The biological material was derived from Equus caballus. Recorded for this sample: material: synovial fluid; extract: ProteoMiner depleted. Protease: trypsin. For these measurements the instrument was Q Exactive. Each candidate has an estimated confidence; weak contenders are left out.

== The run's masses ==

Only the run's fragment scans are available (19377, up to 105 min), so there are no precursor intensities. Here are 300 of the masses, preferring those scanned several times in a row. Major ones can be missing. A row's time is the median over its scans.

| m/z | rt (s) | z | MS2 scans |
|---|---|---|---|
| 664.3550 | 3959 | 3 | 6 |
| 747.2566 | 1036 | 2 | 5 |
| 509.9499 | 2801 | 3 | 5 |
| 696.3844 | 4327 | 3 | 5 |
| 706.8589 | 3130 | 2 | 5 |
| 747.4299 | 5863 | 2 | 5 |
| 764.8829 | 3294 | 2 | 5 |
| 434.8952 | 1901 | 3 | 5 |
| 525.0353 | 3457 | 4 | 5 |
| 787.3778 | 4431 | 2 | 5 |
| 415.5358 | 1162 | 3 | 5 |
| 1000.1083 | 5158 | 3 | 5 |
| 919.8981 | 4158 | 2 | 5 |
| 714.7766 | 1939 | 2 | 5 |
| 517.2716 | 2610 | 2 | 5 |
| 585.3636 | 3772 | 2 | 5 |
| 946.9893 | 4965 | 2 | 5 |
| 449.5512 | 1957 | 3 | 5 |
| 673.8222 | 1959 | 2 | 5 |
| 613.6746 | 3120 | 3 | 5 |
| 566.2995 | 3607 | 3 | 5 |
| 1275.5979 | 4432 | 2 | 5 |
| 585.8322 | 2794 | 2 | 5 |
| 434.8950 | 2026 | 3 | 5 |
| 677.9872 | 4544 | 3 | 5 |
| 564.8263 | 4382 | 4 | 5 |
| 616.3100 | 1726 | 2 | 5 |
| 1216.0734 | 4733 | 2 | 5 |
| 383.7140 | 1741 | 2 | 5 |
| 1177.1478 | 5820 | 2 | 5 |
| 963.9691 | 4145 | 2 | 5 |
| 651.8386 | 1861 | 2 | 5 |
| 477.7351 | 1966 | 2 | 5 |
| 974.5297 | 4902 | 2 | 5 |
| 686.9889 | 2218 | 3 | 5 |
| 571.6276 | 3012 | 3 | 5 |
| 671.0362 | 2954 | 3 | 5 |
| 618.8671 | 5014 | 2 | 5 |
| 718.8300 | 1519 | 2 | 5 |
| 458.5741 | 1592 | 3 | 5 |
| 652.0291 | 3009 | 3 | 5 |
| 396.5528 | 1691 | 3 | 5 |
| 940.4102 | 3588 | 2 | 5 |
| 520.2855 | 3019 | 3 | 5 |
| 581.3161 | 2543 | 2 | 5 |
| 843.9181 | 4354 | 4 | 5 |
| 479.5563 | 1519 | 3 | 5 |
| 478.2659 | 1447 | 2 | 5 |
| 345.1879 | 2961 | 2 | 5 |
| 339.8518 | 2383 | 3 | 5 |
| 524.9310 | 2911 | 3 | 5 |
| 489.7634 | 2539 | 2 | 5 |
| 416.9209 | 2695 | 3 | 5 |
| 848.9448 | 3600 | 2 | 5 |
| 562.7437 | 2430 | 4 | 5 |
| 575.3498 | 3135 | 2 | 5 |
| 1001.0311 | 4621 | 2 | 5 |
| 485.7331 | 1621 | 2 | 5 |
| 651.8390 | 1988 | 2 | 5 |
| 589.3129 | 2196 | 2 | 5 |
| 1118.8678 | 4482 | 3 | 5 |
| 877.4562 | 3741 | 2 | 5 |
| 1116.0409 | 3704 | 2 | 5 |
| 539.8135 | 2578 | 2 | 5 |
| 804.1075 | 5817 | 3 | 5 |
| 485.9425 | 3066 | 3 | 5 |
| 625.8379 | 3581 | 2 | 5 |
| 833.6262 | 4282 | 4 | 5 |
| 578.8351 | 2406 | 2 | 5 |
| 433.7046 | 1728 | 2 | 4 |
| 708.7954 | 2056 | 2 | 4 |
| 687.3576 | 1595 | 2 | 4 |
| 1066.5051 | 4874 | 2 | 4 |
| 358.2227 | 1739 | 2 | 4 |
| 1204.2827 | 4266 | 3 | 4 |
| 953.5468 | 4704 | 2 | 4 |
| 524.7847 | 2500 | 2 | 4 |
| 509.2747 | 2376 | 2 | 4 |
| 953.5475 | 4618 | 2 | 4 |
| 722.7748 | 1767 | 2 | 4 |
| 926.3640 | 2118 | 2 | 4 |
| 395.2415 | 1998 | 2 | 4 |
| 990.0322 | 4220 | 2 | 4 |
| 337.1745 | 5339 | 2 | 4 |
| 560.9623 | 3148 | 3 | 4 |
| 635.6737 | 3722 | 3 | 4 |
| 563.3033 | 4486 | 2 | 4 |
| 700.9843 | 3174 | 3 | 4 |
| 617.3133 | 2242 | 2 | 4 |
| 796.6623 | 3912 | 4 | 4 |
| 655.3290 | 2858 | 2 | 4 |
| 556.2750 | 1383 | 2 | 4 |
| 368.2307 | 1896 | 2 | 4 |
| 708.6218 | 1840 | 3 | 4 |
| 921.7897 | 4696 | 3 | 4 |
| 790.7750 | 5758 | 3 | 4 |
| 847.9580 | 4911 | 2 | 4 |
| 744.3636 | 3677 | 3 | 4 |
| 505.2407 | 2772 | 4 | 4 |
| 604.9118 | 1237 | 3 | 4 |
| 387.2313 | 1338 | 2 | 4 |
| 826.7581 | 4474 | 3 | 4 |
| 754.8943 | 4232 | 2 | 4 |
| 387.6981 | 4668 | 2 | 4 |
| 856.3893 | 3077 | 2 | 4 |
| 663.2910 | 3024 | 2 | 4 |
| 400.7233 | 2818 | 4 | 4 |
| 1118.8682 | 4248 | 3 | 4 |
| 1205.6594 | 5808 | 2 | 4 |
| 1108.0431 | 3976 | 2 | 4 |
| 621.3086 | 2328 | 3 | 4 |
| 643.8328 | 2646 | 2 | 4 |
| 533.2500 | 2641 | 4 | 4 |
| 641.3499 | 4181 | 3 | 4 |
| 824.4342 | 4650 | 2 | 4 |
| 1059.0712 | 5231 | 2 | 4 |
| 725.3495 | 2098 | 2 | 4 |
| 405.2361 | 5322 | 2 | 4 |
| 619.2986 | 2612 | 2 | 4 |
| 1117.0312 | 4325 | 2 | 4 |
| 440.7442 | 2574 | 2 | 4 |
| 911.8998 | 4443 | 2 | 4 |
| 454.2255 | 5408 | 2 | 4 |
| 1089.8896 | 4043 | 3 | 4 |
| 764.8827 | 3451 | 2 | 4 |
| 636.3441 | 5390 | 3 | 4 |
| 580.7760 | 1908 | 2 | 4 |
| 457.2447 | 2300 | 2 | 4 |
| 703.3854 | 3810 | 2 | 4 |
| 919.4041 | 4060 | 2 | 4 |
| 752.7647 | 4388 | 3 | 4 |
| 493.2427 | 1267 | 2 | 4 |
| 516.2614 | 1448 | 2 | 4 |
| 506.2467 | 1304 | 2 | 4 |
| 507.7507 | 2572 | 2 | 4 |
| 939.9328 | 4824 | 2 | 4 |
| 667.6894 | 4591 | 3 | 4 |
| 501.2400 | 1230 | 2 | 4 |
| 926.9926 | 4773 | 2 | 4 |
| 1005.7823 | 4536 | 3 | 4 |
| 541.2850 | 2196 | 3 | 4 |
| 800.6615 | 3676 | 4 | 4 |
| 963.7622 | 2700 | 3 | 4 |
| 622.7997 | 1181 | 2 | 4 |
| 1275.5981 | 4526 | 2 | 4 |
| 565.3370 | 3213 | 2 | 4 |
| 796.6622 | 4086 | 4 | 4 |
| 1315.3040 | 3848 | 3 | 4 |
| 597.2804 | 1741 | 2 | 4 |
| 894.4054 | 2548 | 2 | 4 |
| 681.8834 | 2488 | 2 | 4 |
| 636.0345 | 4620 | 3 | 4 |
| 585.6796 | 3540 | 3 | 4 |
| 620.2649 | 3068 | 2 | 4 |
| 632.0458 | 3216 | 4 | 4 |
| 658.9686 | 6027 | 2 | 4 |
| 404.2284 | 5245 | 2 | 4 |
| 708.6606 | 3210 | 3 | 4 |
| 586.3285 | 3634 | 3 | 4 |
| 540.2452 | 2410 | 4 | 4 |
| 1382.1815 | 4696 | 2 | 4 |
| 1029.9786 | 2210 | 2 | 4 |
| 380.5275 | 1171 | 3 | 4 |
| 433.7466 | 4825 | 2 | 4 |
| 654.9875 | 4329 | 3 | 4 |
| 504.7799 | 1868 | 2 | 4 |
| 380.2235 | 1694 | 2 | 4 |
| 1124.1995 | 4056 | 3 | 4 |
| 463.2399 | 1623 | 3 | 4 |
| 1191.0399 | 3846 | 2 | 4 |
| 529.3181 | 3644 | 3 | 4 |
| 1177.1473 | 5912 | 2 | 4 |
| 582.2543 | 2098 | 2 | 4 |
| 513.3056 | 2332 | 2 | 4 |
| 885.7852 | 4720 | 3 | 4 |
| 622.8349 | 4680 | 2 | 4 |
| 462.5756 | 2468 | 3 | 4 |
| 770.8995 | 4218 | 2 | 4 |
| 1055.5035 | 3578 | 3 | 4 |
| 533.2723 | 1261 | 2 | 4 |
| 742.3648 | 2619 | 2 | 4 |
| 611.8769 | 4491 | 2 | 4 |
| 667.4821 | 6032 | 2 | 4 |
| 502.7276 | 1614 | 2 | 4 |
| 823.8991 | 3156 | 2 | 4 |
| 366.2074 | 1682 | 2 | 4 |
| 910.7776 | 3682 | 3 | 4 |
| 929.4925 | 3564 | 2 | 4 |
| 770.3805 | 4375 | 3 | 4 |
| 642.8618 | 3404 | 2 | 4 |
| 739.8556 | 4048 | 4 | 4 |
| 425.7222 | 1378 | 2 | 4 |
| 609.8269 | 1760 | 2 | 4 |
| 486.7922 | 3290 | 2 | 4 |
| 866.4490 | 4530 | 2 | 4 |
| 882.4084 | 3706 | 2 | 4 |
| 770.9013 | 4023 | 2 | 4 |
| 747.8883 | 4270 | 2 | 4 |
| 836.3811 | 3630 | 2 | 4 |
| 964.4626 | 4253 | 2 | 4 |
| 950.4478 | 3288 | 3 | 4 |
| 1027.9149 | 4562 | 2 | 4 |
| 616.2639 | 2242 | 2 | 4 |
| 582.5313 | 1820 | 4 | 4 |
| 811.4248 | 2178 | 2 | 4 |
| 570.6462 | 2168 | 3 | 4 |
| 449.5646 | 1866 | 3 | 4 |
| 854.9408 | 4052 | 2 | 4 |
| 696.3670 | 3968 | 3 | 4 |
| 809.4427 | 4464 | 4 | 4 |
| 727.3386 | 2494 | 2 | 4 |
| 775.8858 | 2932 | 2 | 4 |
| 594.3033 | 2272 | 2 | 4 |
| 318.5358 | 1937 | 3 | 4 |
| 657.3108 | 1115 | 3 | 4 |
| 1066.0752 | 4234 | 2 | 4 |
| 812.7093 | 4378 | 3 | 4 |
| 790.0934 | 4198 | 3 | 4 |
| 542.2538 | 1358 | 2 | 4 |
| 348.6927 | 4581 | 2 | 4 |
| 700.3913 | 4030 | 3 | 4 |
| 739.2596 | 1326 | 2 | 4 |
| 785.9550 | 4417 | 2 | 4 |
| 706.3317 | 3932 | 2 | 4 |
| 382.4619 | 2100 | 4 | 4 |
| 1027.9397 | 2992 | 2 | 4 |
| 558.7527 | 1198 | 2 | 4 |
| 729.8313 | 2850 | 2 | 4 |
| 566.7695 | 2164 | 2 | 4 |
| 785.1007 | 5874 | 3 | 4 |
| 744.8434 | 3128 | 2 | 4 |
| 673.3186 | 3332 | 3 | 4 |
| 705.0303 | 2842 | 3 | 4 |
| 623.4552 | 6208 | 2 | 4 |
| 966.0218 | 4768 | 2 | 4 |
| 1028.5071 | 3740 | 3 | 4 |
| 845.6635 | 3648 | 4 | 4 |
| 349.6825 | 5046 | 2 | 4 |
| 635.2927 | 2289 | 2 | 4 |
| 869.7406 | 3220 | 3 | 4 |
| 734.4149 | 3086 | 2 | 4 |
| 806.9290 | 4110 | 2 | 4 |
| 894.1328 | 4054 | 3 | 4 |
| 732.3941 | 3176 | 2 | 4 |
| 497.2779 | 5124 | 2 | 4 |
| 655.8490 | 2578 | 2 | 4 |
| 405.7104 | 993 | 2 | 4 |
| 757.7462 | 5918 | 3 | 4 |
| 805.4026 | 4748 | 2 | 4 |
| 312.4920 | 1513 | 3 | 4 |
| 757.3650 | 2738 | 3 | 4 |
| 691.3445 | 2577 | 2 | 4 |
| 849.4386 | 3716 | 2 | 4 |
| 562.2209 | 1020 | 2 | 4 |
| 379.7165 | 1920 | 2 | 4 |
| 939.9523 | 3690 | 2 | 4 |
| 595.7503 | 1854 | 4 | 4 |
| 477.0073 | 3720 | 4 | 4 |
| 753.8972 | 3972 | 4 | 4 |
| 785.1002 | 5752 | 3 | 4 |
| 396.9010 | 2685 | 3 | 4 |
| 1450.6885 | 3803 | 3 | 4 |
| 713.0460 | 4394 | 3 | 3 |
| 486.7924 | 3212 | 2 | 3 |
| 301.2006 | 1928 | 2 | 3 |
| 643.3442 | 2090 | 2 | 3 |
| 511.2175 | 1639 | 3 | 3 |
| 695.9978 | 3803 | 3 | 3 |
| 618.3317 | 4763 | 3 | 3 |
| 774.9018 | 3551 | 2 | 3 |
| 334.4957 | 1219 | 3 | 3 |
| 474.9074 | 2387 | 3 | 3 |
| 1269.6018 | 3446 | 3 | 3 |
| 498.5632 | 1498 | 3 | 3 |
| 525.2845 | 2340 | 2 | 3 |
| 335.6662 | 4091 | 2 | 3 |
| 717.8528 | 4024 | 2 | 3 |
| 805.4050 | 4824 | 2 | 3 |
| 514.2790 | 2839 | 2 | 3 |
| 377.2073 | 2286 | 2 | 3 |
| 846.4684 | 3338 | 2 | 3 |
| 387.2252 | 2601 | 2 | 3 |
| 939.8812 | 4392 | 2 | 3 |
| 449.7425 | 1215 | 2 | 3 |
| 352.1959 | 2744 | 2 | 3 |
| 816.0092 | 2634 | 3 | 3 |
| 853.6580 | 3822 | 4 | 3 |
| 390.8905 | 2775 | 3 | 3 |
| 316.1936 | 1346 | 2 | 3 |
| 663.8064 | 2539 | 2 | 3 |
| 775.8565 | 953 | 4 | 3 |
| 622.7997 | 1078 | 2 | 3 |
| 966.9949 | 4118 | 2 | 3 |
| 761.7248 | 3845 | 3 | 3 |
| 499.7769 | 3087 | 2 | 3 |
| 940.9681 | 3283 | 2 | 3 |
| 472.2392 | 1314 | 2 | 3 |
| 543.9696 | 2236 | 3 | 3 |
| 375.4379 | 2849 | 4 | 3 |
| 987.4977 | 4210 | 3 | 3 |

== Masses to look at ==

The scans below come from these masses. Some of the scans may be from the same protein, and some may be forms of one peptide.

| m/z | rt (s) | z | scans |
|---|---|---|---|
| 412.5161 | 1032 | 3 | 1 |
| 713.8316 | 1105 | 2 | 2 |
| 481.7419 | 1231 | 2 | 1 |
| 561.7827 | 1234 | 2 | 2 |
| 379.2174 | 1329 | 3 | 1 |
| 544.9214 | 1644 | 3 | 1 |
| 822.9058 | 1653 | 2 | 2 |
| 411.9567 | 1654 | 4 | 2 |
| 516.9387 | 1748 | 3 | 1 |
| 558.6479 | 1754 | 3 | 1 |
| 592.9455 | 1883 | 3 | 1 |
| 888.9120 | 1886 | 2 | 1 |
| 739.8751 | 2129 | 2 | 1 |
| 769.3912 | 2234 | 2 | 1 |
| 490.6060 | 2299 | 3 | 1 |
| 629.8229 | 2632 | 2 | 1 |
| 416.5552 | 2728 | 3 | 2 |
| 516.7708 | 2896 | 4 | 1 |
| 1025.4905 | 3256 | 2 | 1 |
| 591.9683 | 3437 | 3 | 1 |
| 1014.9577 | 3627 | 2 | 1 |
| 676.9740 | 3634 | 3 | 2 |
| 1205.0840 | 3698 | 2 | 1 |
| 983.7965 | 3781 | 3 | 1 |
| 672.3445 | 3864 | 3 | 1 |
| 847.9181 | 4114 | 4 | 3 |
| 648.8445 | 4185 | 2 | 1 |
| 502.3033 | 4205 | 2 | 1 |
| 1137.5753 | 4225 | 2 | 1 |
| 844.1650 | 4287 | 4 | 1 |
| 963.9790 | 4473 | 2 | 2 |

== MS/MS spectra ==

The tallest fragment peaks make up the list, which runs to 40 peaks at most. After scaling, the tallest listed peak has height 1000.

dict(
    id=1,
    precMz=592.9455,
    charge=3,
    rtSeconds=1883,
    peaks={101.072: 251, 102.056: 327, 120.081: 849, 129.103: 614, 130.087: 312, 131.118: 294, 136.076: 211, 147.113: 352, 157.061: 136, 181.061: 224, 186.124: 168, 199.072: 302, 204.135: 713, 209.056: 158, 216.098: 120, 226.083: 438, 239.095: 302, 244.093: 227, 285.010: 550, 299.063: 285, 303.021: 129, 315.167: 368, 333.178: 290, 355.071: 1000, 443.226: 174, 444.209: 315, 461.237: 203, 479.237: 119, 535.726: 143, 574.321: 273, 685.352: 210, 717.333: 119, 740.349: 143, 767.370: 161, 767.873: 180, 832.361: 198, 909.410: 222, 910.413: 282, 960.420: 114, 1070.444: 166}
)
Best candidate: ENPRNFSDDQLQEGK
Est. probability: 0.99
Also possible: none close
Peak labels: immonium Q at 101.072; a1 at 102.056; immonium F at 120.081; y1-H2O at 129.103; y1-NH3 at 130.087; y1 at 147.113; y2-H2O at 186.124; y2 at 204.135; a2 at 216.098; b2-H2O at 226.083; b2 at 244.093; y3-H2O at 315.167; y3 at 333.178; y4-H2O at 443.226; y4-NH3 at 444.209; y4 at 461.237; b4-H2O at 479.237; y5 at 574.321; y6-NH3 at 685.352; internal PRNFSD at 717.333; b6-H2O at 740.349; y13++ at 767.370; y13++ 13C at 767.873; b8 at 960.420

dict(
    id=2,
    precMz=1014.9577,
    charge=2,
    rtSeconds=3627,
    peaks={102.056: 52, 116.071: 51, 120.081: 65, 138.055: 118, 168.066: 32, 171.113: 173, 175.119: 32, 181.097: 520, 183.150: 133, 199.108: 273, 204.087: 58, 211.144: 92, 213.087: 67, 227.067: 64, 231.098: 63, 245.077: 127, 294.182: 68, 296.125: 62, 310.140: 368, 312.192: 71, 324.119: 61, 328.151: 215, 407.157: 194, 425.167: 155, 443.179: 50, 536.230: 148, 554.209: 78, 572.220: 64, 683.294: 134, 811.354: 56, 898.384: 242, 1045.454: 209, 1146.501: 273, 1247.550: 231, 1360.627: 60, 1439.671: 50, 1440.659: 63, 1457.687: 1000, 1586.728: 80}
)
Best candidate: EDPTEPLTTFSQFGSC(cam)GR
Est. probability: 0.99
Also possible: none close
Peak labels: a1 at 102.056; immonium F at 120.081; internal PT-CO at 171.113; y1 at 175.119; internal PT-H2O at 181.097; internal PL-CO at 183.150; internal PT at 199.108; internal PL at 211.144; internal DP at 213.087; b2-H2O at 227.067; internal TE at 231.098; b2 at 245.077; internal PLT-H2O at 294.182; internal PTE-H2O at 310.140; internal PLT at 312.192; b3-H2O at 324.119; internal PTE at 328.151; b4-H2O at 425.167; b4 at 443.179; y5 at 536.230; b5-H2O at 554.209; b5 at 572.220; y6 at 683.294; y7 at 811.354; y8 at 898.384; y9 at 1045.454; y10 at 1146.501; y11 at 1247.550; y12 at 1360.627; y13-H2O at 1439.671; y13-NH3 at 1440.659; y13 at 1457.687; y14 at 1586.728

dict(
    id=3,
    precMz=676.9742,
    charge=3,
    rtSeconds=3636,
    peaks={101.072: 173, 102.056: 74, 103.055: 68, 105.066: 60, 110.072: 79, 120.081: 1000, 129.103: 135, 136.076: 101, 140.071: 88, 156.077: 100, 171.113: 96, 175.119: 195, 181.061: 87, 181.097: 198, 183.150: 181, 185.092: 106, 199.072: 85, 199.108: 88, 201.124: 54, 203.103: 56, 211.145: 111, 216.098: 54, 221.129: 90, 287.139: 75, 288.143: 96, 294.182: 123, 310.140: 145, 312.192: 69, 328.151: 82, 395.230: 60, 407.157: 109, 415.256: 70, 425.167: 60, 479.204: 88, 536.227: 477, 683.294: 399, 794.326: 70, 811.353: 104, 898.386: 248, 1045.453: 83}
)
The same neutral mass as scan 2, at another charge and at about the same time. Shared peaks include that scan's y1, y5, y6, y7, y8 and y9.
Best candidate: EDPTEPLTTFSQFGSC(cam)GR
Est. probability: 0.90
Also possible: none close
Peak labels: immonium Q at 101.072; a1 at 102.056; immonium F at 120.081; internal PT-CO at 171.113; y1 at 175.119; internal PT-H2O at 181.097; internal PL-CO at 183.150; internal TT-H2O at 185.092; internal PT at 199.108; internal TT at 203.103; internal PL at 211.145; internal SQ at 216.098; internal PLT-H2O at 294.182; internal PTE-H2O at 310.140; internal PLT at 312.192; internal PTE at 328.151; b4-H2O at 425.167; y4 at 479.204; y5 at 536.227; y6 at 683.294; y7-NH3 at 794.326; y7 at 811.353; y8 at 898.386; y9 at 1045.453

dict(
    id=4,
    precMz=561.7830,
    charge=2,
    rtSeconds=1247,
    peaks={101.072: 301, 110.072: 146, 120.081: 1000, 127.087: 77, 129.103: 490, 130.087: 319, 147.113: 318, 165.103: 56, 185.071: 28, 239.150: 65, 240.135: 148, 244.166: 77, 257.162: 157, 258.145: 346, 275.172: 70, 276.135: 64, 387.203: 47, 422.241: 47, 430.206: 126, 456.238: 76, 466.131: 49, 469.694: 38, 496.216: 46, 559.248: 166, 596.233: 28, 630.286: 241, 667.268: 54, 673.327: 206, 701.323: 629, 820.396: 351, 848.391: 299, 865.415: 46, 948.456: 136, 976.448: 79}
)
Best candidate: (cam)-RTDEAAFQK
Est. probability: 0.55
Also possible: RTD(cam)EAAFQK (prob. 0.20)
Too few site-determining ions to place the modification firmly.
Peak labels for the leading candidate: immonium Q at 101.072; immonium F at 120.081; y1-H2O at 129.103; y1-NH3 at 130.087; y1 at 147.113; y2-H2O at 257.162; y2-NH3 at 258.145; y2 at 275.172; internal FQ at 276.135; y3 at 422.241; b3 at 430.206; b4 at 559.248; b5 at 630.286; a6 at 673.327; b6 at 701.323; a7 at 820.396; b7 at 848.391; a8 at 948.456; b8 at 976.448

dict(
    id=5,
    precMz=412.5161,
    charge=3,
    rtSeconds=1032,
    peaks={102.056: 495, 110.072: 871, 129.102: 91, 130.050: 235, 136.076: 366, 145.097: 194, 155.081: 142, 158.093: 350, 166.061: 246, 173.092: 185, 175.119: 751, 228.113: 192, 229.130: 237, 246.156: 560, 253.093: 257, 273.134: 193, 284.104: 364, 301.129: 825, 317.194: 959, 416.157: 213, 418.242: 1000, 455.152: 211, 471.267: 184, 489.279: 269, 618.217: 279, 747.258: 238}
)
Best candidate: YHDSDEATAAR
Est. probability: 0.99
Also possible: none close
Peak labels: immonium E at 102.056; immonium H at 110.072; immonium Y at 136.076; internal AT-CO at 145.097; internal AT-H2O at 155.081; y1-NH3 at 158.093; internal AT at 173.092; y1 at 175.119; y2-NH3 at 229.130; y2 at 246.156; internal HD at 253.093; a2 at 273.134; b2 at 301.129; y3 at 317.194; b3 at 416.157; y4 at 418.242; internal HDSD at 455.152; y5-H2O at 471.267; y5 at 489.279; b5 at 618.217; b6 at 747.258

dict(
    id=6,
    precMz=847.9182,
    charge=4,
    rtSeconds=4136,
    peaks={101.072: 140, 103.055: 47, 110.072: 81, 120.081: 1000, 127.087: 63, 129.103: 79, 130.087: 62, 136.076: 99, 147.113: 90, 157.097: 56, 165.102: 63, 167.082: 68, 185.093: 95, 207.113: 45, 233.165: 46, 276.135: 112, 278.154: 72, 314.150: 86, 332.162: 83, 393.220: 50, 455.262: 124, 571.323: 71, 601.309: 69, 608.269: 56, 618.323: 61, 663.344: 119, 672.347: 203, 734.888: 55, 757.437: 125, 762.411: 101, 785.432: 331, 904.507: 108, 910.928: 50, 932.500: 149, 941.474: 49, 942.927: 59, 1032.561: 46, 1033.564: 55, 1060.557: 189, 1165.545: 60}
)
Best candidate: FRAPEALFQPSFLGM(ox)ESSGIHETTFNSIMK
Est. probability: 0.90
Also possible: none close
Peak labels: immonium Q at 101.072; immonium H at 110.072; immonium F at 120.081; y1-H2O at 129.103; y1-NH3 at 130.087; y1 at 147.113; internal PS-CO at 157.097; internal PS-H2O at 167.082; internal PS at 185.093; internal FQ at 276.135; y2 at 278.154; internal PSF-H2O at 314.150; internal PSF at 332.162; b7++ at 393.220; b5 at 601.309; b6 at 672.347; a7 at 757.437; b7 at 785.432; a8 at 904.507; y17-CH4SO++ at 910.928; b8 at 932.500; y8 at 941.474; y17++ at 942.927; a9 at 1032.561; a9 13C at 1033.564; b9 at 1060.557

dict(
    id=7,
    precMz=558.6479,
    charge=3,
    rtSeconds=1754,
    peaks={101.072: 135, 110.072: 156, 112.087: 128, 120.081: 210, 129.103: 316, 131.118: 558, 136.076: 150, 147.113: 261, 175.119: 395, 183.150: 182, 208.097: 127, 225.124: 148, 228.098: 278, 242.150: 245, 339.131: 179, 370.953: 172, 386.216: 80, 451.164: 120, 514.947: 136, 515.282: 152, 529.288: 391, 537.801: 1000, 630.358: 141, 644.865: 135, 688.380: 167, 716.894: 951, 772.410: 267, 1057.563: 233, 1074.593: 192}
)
Best candidate: IQGSTIPINHARPNR
Est. probability: 0.90
Also possible: none close
Peak labels: immonium Q at 101.072; immonium H at 110.072; immonium R-NH3 at 112.087; y1 at 175.119; b2-NH3 at 225.124; b2 at 242.150; y3 at 386.216; y9-NH3++ at 529.288; y9++ at 537.801; b12++ at 644.865; y12++ at 688.380; y13++ at 716.894; y14-NH3++ at 772.410; y9-NH3 at 1057.563; y9 at 1074.593

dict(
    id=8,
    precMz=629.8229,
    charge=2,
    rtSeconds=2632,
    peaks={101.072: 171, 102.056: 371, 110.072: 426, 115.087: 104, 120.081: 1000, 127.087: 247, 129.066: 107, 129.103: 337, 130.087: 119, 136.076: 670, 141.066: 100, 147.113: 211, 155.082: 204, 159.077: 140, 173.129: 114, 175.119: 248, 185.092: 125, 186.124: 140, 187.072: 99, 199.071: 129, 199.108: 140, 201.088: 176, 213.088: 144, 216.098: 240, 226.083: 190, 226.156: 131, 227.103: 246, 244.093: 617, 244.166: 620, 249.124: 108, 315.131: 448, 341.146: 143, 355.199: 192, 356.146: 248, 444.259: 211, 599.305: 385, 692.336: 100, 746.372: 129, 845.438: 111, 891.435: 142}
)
Best candidate: NEAVVFPEEPK
Est. probability: 0.99
Also possible: none close
Peak labels: immonium E at 102.056; immonium F at 120.081; y1-H2O at 129.103; y1-NH3 at 130.087; y1 at 147.113; internal PE-CO at 199.108; internal EA at 201.088; a2 at 216.098; b2-H2O at 226.083; y2-H2O at 226.156; internal PE at 227.103; b2 at 244.093; y2 at 244.166; b3 at 315.131; y3-H2O at 355.199; internal PEE at 356.146; y5 at 599.305; y6 at 746.372; y7 at 845.438

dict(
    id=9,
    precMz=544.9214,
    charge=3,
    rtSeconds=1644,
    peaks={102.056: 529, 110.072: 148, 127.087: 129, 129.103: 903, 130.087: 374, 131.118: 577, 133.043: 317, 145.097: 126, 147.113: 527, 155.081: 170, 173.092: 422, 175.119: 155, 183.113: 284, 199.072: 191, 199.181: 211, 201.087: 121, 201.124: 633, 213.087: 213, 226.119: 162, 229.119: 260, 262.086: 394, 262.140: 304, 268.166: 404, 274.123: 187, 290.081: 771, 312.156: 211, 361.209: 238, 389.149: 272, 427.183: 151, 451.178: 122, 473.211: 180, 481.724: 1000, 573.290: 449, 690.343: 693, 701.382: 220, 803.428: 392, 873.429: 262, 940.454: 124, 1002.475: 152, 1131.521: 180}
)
Best candidate: IC(cam)EVEEGDKPDVDK
Est. probability: 0.99
Also possible: none close
Peak labels: immonium E at 102.056; y1-H2O at 129.103; y1-NH3 at 130.087; immonium C(cam) at 133.043; y1 at 147.113; y2 at 262.140; b2 at 274.123; internal PDV at 312.156; y3 at 361.209; internal C(cam)EV at 389.149; internal PDVD at 427.183; y5 at 573.290; y6 at 701.382; y8 at 873.429; y9 at 1002.475; y10 at 1131.521

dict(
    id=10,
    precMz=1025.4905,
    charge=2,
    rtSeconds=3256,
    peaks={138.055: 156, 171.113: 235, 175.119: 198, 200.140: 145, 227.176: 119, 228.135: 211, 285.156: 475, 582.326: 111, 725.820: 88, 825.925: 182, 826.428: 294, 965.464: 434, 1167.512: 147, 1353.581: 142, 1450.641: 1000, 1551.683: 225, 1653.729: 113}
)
Best candidate: GLNLTTPGESDGFC(cam)ANQLR
Est. probability: 0.90
Also possible: none close
Peak labels: b2 at 171.113; y1 at 175.119; internal LN-CO at 200.140; internal LN at 228.135; b3 at 285.156; b6-H2O at 582.326; y13++ at 725.820; y8 at 965.464; y10 at 1167.512; y12 at 1353.581; y13 at 1450.641; y14 at 1551.683

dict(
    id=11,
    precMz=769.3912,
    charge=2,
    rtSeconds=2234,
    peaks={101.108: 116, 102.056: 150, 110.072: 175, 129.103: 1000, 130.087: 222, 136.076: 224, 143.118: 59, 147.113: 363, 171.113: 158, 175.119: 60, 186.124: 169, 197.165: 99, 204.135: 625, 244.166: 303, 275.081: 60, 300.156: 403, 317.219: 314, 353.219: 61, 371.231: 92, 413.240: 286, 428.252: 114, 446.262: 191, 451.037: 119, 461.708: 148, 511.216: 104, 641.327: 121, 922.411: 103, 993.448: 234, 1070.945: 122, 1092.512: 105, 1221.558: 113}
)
Best candidate: KLENC(cam)NYAVELGK
Est. probability: 0.95
Also possible: none close
Peak labels: a1 at 101.108; immonium E at 102.056; y1-H2O at 129.103; y1-NH3 at 130.087; immonium Y at 136.076; internal AV-CO at 143.118; y1 at 147.113; internal AV at 171.113; y2-H2O at 186.124; y2 at 204.135; internal NC(cam) at 275.081; internal AVE at 300.156; y3 at 317.219; b3-H2O at 353.219; b3 at 371.231; internal AVEL at 413.240; y4-H2O at 428.252; y4 at 446.262; b7++ at 461.708; b7 at 922.411; b8 at 993.448; b9 at 1092.512; b10 at 1221.558

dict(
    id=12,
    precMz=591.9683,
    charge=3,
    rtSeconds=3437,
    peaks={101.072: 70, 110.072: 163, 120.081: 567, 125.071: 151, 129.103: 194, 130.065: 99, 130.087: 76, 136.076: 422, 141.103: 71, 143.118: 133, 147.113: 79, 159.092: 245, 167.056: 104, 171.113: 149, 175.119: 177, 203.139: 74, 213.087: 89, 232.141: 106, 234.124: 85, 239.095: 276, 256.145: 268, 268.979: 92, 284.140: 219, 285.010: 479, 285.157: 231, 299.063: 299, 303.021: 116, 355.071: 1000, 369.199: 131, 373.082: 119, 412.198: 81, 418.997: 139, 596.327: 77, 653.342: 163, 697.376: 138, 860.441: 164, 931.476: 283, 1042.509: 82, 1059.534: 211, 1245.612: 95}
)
Best candidate: LGNFPWQAYTNIHGR
Est. probability: 0.99
Also possible: none close
Peak labels: immonium Q at 101.072; immonium H at 110.072; immonium F at 120.081; immonium Y at 136.076; a2 at 143.118; immonium W at 159.092; b2 at 171.113; y1 at 175.119; y2 at 232.141; internal PW-CO at 256.145; internal PW at 284.140; b3 at 285.157; y3 at 369.199; internal PWQ at 412.198; y5 at 596.327; y6 at 697.376; y7 at 860.441; y8 at 931.476; y9-NH3 at 1042.509; y9 at 1059.534; y10 at 1245.612

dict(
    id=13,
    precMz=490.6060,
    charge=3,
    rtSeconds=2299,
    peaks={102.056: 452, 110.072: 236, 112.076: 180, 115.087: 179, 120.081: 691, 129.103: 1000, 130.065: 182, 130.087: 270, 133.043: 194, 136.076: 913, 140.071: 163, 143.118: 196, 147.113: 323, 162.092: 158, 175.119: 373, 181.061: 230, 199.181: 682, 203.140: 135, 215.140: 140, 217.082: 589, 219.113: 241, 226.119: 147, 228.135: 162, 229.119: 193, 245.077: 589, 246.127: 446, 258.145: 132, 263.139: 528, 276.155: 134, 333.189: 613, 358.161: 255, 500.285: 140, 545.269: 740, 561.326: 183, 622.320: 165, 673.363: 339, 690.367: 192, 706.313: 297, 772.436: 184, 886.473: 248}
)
Best candidate: IIDELNVKPDGTR
Est. probability: 0.99
Also possible: none close
Peak labels: immonium E at 102.056; y1 at 175.119; a2 at 199.181; y3 at 333.189; internal IDE at 358.161; y9++ at 500.285; y5 at 545.269; y11++ at 622.320; y6 at 673.363; y7 at 772.436; y8 at 886.473

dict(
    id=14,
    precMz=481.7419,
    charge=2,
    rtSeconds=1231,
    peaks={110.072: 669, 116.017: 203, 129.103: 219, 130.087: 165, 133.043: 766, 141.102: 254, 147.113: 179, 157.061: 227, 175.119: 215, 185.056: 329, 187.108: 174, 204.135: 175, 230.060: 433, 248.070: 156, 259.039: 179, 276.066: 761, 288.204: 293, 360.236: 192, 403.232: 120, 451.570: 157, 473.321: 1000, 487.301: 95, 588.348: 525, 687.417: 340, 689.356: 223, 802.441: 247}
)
Best candidate: C(cam)DVAVDRK
Est. probability: 0.85
Also possible: none close
Peak labels: y1-H2O at 129.103; y1-NH3 at 130.087; a1 at 133.043; y1 at 147.113; a2 at 248.070; b2 at 276.066; y5 at 588.348; y6 at 687.417; y7 at 802.441

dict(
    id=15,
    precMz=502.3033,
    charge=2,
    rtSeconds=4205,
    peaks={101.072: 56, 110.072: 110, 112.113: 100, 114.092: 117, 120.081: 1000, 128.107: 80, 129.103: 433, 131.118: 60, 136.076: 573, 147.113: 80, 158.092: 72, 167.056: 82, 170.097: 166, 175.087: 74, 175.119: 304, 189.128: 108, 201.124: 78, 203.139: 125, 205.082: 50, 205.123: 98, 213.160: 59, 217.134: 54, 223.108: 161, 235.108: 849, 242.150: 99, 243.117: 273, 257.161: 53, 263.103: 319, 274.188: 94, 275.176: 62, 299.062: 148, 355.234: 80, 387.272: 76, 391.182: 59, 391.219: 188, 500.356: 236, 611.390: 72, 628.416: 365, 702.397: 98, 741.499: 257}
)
Best candidate: DFIQLLVR
Est. probability: 0.99
Also possible: none close
Peak labels: immonium Q at 101.072; immonium F at 120.081; y1-NH3 at 158.092; y1 at 175.119; internal LV at 213.160; a2 at 235.108; internal IQ at 242.150; y2-NH3 at 257.161; b2 at 263.103; y2 at 274.188; internal IQL at 355.234; y3 at 387.272; y4 at 500.356; y5-NH3 at 611.390; y5 at 628.416; y6 at 741.499

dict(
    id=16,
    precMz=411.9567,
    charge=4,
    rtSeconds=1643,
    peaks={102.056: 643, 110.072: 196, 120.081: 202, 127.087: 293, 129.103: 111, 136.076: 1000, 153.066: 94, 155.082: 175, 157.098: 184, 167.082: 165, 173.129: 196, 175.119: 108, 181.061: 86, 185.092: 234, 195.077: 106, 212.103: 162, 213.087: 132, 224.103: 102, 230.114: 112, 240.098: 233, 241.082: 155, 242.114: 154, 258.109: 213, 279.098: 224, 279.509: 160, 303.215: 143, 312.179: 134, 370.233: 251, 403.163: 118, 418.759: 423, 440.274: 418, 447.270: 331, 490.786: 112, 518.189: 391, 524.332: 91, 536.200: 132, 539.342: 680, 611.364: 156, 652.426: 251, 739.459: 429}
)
Best candidate: QEYDESGPSIVHRK
Est. probability: 0.99
Also possible: none close
Peak labels: immonium E at 102.056; immonium H at 110.072; internal GP-CO at 127.087; y1-H2O at 129.103; immonium Y at 136.076; internal GP at 155.082; internal PS-CO at 157.098; internal PS-H2O at 167.082; internal PS at 185.092; internal SGP-H2O at 224.103; a2 at 230.114; b2-H2O at 240.098; b2-NH3 at 241.082; internal SGP at 242.114; b2 at 258.109; internal YD at 279.098; y7+++ at 279.509; y2 at 303.215; y6++ at 370.233; b3-H2O at 403.163; y7++ at 418.759; y3 at 440.274; y8++ at 447.270; y9++ at 490.786; b4-H2O at 518.189; b4 at 536.200; y4 at 539.342; y5 at 652.426; y6 at 739.459

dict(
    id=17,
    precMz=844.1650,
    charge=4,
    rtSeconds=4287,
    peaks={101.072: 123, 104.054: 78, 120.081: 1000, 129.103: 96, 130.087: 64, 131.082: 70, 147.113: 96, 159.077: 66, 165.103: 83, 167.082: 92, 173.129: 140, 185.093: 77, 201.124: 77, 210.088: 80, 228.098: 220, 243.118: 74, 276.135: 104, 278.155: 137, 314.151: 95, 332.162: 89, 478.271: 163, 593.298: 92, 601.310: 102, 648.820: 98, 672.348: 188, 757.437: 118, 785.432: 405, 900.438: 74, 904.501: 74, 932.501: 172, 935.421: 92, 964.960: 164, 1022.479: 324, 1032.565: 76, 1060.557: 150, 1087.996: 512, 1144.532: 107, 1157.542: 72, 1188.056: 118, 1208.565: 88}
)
Compared with scan 6, the neutral mass is about 15.01 Da lighter. Shared peaks include that scan's b5, b6, b7, b8, b9, y1 and y2. Shifted by that mass, divided by the ion's charge: that scan's y17++ to 935.421.
Best candidate: FRAPEALFQPSFLGMESSGIHETTFN(deam)SIMK
Est. probability: 0.90
Also possible: none close
Peak labels: immonium Q at 101.072; immonium M at 104.054; immonium F at 120.081; y1-H2O at 129.103; y1-NH3 at 130.087; y1 at 147.113; internal PS-H2O at 167.082; internal SI-CO at 173.129; internal PS at 185.093; internal SI at 201.124; internal FQ at 276.135; y2 at 278.155; internal PSF-H2O at 314.151; internal PSF at 332.162; y4 at 478.271; y5 at 593.298; b5 at 601.310; b6 at 672.348; a7 at 757.437; b7 at 785.432; a8 at 904.501; b8 at 932.501; y17++ at 935.421; a9 at 1032.565; b9 at 1060.557; y21++ at 1157.542; y10 at 1208.565

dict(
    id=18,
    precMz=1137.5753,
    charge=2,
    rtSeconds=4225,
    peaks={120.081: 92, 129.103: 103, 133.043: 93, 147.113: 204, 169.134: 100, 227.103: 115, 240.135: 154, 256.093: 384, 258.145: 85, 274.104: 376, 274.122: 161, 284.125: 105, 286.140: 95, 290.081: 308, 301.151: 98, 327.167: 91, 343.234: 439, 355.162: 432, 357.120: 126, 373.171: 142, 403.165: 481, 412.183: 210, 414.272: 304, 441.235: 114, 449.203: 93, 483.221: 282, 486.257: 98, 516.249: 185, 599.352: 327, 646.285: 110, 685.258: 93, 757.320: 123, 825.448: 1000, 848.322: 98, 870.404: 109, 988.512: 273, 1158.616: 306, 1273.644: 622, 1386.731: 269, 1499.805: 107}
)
Best candidate: DGTVLC(cam)ELIN(deam)GLYPEGQAPVK
Est. probability: 0.99
Also possible: none close
Peak labels: y1-H2O at 129.103; immonium C(cam) at 133.043; y1 at 147.113; internal PE at 227.103; internal GTV-H2O at 240.135; b3-H2O at 256.093; internal GTV at 258.145; b3 at 274.104; internal LC(cam) at 274.122; internal PEG at 284.125; internal IN(deam)G at 286.140; internal C(cam)E at 290.081; y3 at 343.234; b4-H2O at 355.162; b4 at 373.171; internal LC(cam)E at 403.165; internal PEGQ at 412.183; y4 at 414.272; internal N(deam)GLY at 449.203; internal PEGQA at 483.221; b5 at 486.257; internal LC(cam)EL at 516.249; y6 at 599.352; b6 at 646.285; b7-H2O at 757.320; y8 at 825.448; b8-H2O at 870.404; y9 at 988.512; y11 at 1158.616; y12 at 1273.644; y13 at 1386.731; y14 at 1499.805

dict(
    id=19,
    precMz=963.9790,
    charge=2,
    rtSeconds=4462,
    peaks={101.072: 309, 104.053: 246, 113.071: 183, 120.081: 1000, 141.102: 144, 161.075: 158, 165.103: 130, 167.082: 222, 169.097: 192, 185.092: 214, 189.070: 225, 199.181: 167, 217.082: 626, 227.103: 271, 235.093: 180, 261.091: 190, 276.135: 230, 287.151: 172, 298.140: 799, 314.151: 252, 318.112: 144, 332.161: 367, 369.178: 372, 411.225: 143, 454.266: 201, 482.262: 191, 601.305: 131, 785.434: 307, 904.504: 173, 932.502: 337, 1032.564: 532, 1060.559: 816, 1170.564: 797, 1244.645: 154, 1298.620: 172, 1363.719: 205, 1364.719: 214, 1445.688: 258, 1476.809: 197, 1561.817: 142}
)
Against scan 17, the neutral mass is about 1446.69 Da lighter. Recurring here: scan 17's b5, b7, b8 and b9.
Best candidate: FRAPEALFQPSFLGMES
Est. probability: 0.90
Also possible: none close
Peak labels: immonium Q at 101.072; immonium M at 104.053; immonium F at 120.081; y2-H2O at 217.082; y2 at 235.093; b2-NH3 at 287.151; internal APE at 298.140; internal PSF-H2O at 314.151; internal GME at 318.112; internal PSF at 332.161; internal APEA at 369.178; internal PEAL at 411.225; b5 at 601.305; b7 at 785.434; a8 at 904.504; b8 at 932.502; a9 at 1032.564; b9 at 1060.559; b11 at 1244.645; b14 at 1561.817

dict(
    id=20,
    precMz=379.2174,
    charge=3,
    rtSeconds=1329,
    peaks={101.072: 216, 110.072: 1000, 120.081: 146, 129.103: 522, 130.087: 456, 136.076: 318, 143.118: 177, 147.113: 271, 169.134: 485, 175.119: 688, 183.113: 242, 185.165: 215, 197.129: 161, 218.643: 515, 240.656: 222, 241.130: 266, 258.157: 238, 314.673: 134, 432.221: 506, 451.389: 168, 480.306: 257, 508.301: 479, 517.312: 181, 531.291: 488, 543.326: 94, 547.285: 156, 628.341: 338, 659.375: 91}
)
Best candidate: TRLHPVQER
Est. probability: 0.98
Also possible: none close
Peak labels: immonium Q at 101.072; immonium H at 110.072; internal PV-CO at 169.134; y1 at 175.119; internal PV at 197.129; b2-NH3 at 241.130; b2 at 258.157; y5++ at 314.673; y3 at 432.221; a4 at 480.306; b4 at 508.301; y4 at 531.291; y5 at 628.341

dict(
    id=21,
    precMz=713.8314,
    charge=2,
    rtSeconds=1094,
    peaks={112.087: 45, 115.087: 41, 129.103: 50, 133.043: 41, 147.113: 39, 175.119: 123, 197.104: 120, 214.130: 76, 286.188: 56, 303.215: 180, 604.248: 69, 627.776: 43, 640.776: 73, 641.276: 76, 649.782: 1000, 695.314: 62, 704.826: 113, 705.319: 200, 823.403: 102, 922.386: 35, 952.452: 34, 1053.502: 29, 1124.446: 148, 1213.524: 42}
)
Best candidate: GRC(cam)TEGFNSDRK
Est. probability: 0.99
Also possible: none close
Peak labels: immonium R-NH3 at 112.087; y1-H2O at 129.103; immonium C(cam) at 133.043; y1 at 147.113; b2-NH3 at 197.104; b2 at 214.130; y2-NH3 at 286.188; y2 at 303.215; b5 at 604.248; b11++ at 640.776; b11++ 13C at 641.276; prec-H2O++ at 704.826; prec-NH3++ at 705.319; y7 at 823.403; b8 at 922.386; y8 at 952.452; y9 at 1053.502; b10 at 1124.446; y10 at 1213.524

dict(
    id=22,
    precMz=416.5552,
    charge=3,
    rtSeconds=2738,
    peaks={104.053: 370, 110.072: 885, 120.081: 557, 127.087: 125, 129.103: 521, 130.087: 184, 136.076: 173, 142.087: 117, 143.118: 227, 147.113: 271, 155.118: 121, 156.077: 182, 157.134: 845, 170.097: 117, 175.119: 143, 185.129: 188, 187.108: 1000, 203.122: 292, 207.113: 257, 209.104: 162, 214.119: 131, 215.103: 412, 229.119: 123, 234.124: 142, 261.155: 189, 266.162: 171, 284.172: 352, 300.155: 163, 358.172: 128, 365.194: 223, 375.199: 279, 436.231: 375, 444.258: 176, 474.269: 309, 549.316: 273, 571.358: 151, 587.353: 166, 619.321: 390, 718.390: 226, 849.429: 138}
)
Best candidate: ALDVMVSTFHK
Est. probability: 0.99
Also possible: none close
Peak labels: immonium M at 104.053; immonium H at 110.072; immonium F at 120.081; y1-H2O at 129.103; y1-NH3 at 130.087; y1 at 147.113; a2 at 157.134; b2 at 185.129; internal VS at 187.108; internal DV at 215.103; internal LD at 229.119; y2-H2O at 266.162; y2 at 284.172; b3 at 300.155; y5 at 619.321; y6 at 718.390; y7 at 849.429
Probable co-eluting peptide: NLHALILVNNK/3 at m/z 416.92, with y2 at 261.155; b3 at 365.194; y3 at 375.199; b4 at 436.231; y4 at 474.269; b5 at 549.316; y5 at 587.353

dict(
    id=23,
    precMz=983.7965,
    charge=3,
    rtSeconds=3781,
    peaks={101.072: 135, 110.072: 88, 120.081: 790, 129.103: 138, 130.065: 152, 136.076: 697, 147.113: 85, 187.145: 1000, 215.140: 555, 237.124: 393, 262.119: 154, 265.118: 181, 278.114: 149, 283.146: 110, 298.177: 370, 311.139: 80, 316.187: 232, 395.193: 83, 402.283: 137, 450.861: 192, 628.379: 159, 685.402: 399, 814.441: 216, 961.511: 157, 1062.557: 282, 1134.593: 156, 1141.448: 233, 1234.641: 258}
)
Best candidate: TLTYFNYDYSGDFQTATFEGPEVRK
Est. probability: 0.90
Also possible: none close
Peak labels: immonium Q at 101.072; immonium F at 120.081; y1-H2O at 129.103; immonium Y at 136.076; y1 at 147.113; a2 at 187.145; b2 at 215.140; internal TY-CO at 237.124; internal FN at 262.119; internal TY at 265.118; internal NY at 278.114; internal YF-CO at 283.146; b3-H2O at 298.177; internal YF at 311.139; b3 at 316.187; y3 at 402.283; y5 at 628.379; y6 at 685.402; y7 at 814.441; y8 at 961.511; y9 at 1062.557; y11 at 1234.641

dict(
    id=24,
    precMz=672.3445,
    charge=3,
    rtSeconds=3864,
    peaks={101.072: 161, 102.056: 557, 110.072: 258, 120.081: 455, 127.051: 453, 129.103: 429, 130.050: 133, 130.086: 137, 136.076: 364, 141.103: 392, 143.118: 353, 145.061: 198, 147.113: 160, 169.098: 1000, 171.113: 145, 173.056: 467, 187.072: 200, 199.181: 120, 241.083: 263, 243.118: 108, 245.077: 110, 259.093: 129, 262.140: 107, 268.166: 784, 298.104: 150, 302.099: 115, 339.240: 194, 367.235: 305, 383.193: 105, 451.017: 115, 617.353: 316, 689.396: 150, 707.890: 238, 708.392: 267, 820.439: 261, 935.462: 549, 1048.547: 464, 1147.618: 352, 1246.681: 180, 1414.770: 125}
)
Best candidate: GDEEGIPAVVIDMSGLREK
Est. probability: 0.99
Also possible: none close
Peak labels: immonium E at 102.056; y1-H2O at 129.103; y1-NH3 at 130.086; a2 at 145.061; y1 at 147.113; b2 at 173.056; internal GIP at 268.166; b3 at 302.099; internal PAVV at 367.235; y6 at 689.396; y13++ at 707.890; y13++ 13C at 708.392; y7 at 820.439; y8 at 935.462; y9 at 1048.547; y10 at 1147.618; y11 at 1246.681; y13 at 1414.770

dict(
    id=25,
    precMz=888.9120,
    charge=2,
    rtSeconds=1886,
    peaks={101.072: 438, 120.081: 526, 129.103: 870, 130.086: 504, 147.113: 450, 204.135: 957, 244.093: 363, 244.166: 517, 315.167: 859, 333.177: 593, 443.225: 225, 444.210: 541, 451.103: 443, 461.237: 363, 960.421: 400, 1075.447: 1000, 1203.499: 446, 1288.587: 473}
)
Same neutral mass as scan 1, in a different charge state and at about the same time. Shared peaks include that scan's b2, b8, y1, y2, y3 and y4.
Best candidate: ENPRNFSDDQLQEGK
Est. probability: 0.99
Also possible: none close
Peak labels: immonium Q at 101.072; immonium F at 120.081; y1-H2O at 129.103; y1-NH3 at 130.086; y1 at 147.113; y2 at 204.135; b2 at 244.093; y3-H2O at 315.167; y3 at 333.177; y4-H2O at 443.225; y4-NH3 at 444.210; y4 at 461.237; b8 at 960.421; b9 at 1075.447; b10 at 1203.499

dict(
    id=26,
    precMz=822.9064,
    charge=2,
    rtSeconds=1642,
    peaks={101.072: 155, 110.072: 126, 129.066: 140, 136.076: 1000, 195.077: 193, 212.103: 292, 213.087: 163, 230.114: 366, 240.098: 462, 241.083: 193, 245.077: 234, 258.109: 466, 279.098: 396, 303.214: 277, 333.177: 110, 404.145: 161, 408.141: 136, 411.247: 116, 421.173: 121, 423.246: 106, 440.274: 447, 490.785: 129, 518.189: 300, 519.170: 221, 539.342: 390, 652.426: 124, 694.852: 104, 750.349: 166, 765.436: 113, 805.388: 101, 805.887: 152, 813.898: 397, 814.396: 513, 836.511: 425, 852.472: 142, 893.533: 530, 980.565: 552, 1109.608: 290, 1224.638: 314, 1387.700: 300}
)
Same neutral mass as scan 16, at another charge and at about the same time. The peaks in common include scan 16's b2, y2, y3, y4, y5 and y9++.
Best candidate: QEYDESGPSIVHRK
Est. probability: 0.99
Also possible: none close
Peak labels: a1 at 101.072; immonium H at 110.072; immonium Y at 136.076; a2 at 230.114; b2-H2O at 240.098; b2-NH3 at 241.083; internal DE at 245.077; b2 at 258.109; internal YD at 279.098; y2 at 303.214; b3-NH3 at 404.145; internal EYD at 408.141; b3 at 421.173; y3-NH3 at 423.246; y3 at 440.274; y9++ at 490.785; b4-H2O at 518.189; b4-NH3 at 519.170; y4 at 539.342; y5 at 652.426; prec-H2O++ at 813.898; prec-NH3++ at 814.396; y7 at 836.511; y8 at 893.533; y9 at 980.565; y10 at 1109.608; y11 at 1224.638; y12 at 1387.700

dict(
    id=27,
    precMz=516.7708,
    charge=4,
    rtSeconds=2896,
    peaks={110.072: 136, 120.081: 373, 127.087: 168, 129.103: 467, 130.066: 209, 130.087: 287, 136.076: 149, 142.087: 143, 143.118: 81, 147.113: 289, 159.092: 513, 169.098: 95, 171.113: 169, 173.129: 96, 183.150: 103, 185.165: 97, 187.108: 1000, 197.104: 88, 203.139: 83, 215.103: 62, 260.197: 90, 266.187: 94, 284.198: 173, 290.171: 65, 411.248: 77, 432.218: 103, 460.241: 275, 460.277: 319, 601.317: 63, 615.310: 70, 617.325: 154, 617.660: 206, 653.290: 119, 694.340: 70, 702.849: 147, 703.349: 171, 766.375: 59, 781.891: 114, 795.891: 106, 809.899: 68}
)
Best candidate: DVGRPQPGREHFQNWLK
Est. probability: 0.90
Also possible: none close
Peak labels: immonium H at 110.072; immonium F at 120.081; y1-H2O at 129.103; y1-NH3 at 130.087; y1 at 147.113; immonium W at 159.092; a2 at 187.108; b2 at 215.103; y2 at 260.197; b11++ at 615.310; y15+++ at 617.325; y15+++ 13C at 617.660; b14++ at 809.899

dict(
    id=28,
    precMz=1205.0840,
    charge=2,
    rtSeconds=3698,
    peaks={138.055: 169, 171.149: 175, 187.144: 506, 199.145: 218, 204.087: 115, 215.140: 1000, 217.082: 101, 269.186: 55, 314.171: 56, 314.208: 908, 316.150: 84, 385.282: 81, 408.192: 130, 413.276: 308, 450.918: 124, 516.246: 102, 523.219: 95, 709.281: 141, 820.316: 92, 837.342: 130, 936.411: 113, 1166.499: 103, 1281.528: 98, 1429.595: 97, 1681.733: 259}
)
Best candidate: TIVVVDTPGVFDTEVQDADTC(cam)K
Est. probability: 0.99
Also possible: none close
Peak labels: internal VV-CO at 171.149; a2 at 187.144; internal VV at 199.145; b2 at 215.140; internal DT at 217.082; internal VVD at 314.171; b3 at 314.208; internal VDT at 316.150; a4 at 385.282; y3 at 408.192; b4 at 413.276; internal PGVFD at 516.246; y4 at 523.219; y6 at 709.281; y7-NH3 at 820.316; y7 at 837.342; y8 at 936.411; y10 at 1166.499; y11 at 1281.528; y15 at 1681.733

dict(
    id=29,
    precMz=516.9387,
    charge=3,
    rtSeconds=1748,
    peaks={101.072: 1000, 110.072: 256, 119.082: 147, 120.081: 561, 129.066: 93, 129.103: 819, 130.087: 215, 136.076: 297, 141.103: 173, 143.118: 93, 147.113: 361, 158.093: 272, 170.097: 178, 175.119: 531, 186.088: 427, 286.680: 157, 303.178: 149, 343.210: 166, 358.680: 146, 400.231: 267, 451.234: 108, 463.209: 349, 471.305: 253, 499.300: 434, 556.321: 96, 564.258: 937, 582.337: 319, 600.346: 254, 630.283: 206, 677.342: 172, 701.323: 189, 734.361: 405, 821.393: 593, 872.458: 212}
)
Best candidate: GRVSVTQSGLTC(cam)QR
Est. probability: 0.99
Also possible: none close
Peak labels: immonium Q at 101.072; y1-NH3 at 158.093; y1 at 175.119; y2 at 303.178; internal RVS at 343.210; y6-H2O++ at 358.680; b4 at 400.231; y3 at 463.209; a5 at 471.305; b5 at 499.300; y4 at 564.258; b6-H2O at 582.337; b6 at 600.346; y5 at 677.342; y6 at 734.361; y7 at 821.393; b9 at 872.458

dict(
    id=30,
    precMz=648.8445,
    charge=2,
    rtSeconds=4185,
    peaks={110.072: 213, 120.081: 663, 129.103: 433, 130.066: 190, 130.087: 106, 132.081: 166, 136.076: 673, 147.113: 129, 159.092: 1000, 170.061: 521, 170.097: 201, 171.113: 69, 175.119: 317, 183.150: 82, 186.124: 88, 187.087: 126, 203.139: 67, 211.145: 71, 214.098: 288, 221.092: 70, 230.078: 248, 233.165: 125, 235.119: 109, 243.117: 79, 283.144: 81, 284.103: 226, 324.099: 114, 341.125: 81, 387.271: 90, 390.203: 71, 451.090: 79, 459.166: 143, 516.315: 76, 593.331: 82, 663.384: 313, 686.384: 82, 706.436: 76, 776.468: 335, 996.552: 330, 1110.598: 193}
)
Best candidate: WNGYLFELVR
Est. probability: 0.99
Also possible: none close
Peak labels: immonium F at 120.081; immonium Y at 136.076; immonium W at 159.092; y1 at 175.119; internal GY at 221.092; b2-NH3 at 284.103; b3-NH3 at 341.125; y3 at 387.271; internal LFE at 390.203; y4 at 516.315; y5 at 663.384; y6 at 776.468; y8 at 996.552; y9 at 1110.598

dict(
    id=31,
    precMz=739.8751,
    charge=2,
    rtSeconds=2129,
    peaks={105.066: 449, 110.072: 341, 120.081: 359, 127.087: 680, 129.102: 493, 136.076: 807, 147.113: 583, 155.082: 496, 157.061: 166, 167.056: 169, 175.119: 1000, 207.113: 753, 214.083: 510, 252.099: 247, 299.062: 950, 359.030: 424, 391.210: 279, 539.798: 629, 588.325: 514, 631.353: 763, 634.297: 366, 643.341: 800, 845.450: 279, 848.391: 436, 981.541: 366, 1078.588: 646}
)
Best candidate: no peptide assigned

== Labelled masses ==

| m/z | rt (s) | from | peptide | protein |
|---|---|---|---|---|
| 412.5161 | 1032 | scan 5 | YHDSDEATAAR | DCTD |
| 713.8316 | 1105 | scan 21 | GRC(cam)TEGFNSDRK | VTN |
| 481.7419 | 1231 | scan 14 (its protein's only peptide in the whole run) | C(cam)DVAVDRK | PPP1R26 (rests on one peptide) |
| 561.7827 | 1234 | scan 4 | (cam)-RTDEAAFQK (uncertain) | S100A4, if the peptide is right |
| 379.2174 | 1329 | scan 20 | TRLHPVQER | Xanthine dehydrogenase/oxidase (A0A3Q2H3V8) |
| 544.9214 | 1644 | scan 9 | IC(cam)EVEEGDKPDVDK | ALDH1A3 |
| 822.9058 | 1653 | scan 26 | QEYDESGPSIVHRK | ACTB |
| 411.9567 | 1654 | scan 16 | QEYDESGPSIVHRK | ACTB |
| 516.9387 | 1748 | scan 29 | GRVSVTQSGLTC(cam)QR | PLG |
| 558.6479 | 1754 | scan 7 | IQGSTIPINHARPNR | ALDH1L1 |
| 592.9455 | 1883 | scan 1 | ENPRNFSDDQLQEGK | TAGLN2 |
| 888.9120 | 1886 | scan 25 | ENPRNFSDDQLQEGK | TAGLN2 |
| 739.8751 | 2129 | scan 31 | unknown | - |
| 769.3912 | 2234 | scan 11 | KLENC(cam)NYAVELGK | LCP1 |
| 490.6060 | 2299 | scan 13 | IIDELNVKPDGTR | COL6A3 |
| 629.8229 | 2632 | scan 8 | NEAVVFPEEPK | CAMKK1 |
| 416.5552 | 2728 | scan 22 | ALDVMVSTFHK | S100A4 |
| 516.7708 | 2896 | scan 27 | DVGRPQPGREHFQNWLK | TAGLN2 |
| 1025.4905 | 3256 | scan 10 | GLNLTTPGESDGFC(cam)ANQLR | CORO7 |
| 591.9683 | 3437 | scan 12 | LGNFPWQAYTNIHGR | C1R |
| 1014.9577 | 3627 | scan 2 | EDPTEPLTTFSQFGSC(cam)GR | HABP2 |
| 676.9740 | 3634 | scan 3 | EDPTEPLTTFSQFGSC(cam)GR | HABP2 |
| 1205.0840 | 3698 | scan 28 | TIVVVDTPGVFDTEVQDADTC(cam)K | AIG1-type G domain-containing protein (A0A3Q2L588) |
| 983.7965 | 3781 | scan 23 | TLTYFNYDYSGDFQTATFEGPEVRK | COL14A1 |
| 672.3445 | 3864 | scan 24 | GDEEGIPAVVIDMSGLREK | LCP1 |
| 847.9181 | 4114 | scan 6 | FRAPEALFQPSFLGM(ox)ESSGIHETTFNSIMK | a variant or close relative of ACTB |
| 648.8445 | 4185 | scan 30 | WNGYLFELVR | hrg |
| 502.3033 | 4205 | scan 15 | DFIQLLVR | ALDH1L1 |
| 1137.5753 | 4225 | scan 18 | DGTVLC(cam)ELIN(deam)GLYPEGQAPVK | TAGLN2 |
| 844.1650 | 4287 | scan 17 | FRAPEALFQPSFLGMESSGIHETTFN(deam)SIMK | a variant or close relative of ACTB |
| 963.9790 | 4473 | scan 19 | FRAPEALFQPSFLGMES | a variant or close relative of ACTB |

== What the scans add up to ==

- Scans 1, 18, 25 and 27: 3 peptides of Transgelin (TAGLN2, F6QXN5). These scans cover residues 61-98 and 177-191 of its 219 residues.
- Scans 6, 16, 17, 19 and 26: 3 peptides of Actin, cytoplasmic 1 (ACTB, P60708) or of its close relatives.
- Scans 7 and 15: 2 peptides of 10-formyltetrahydrofolate dehydrogenase (ALDH1L1, H9H007). These scans cover residues 398-405 and 552-566 of its 914 residues.
- Scans 11 and 24: 2 peptides of Lymphocyte cytosolic protein 1 (LCP1, A0A5F5Q0H5). These scans cover residues 319-337 and 465-477 of its 636 residues.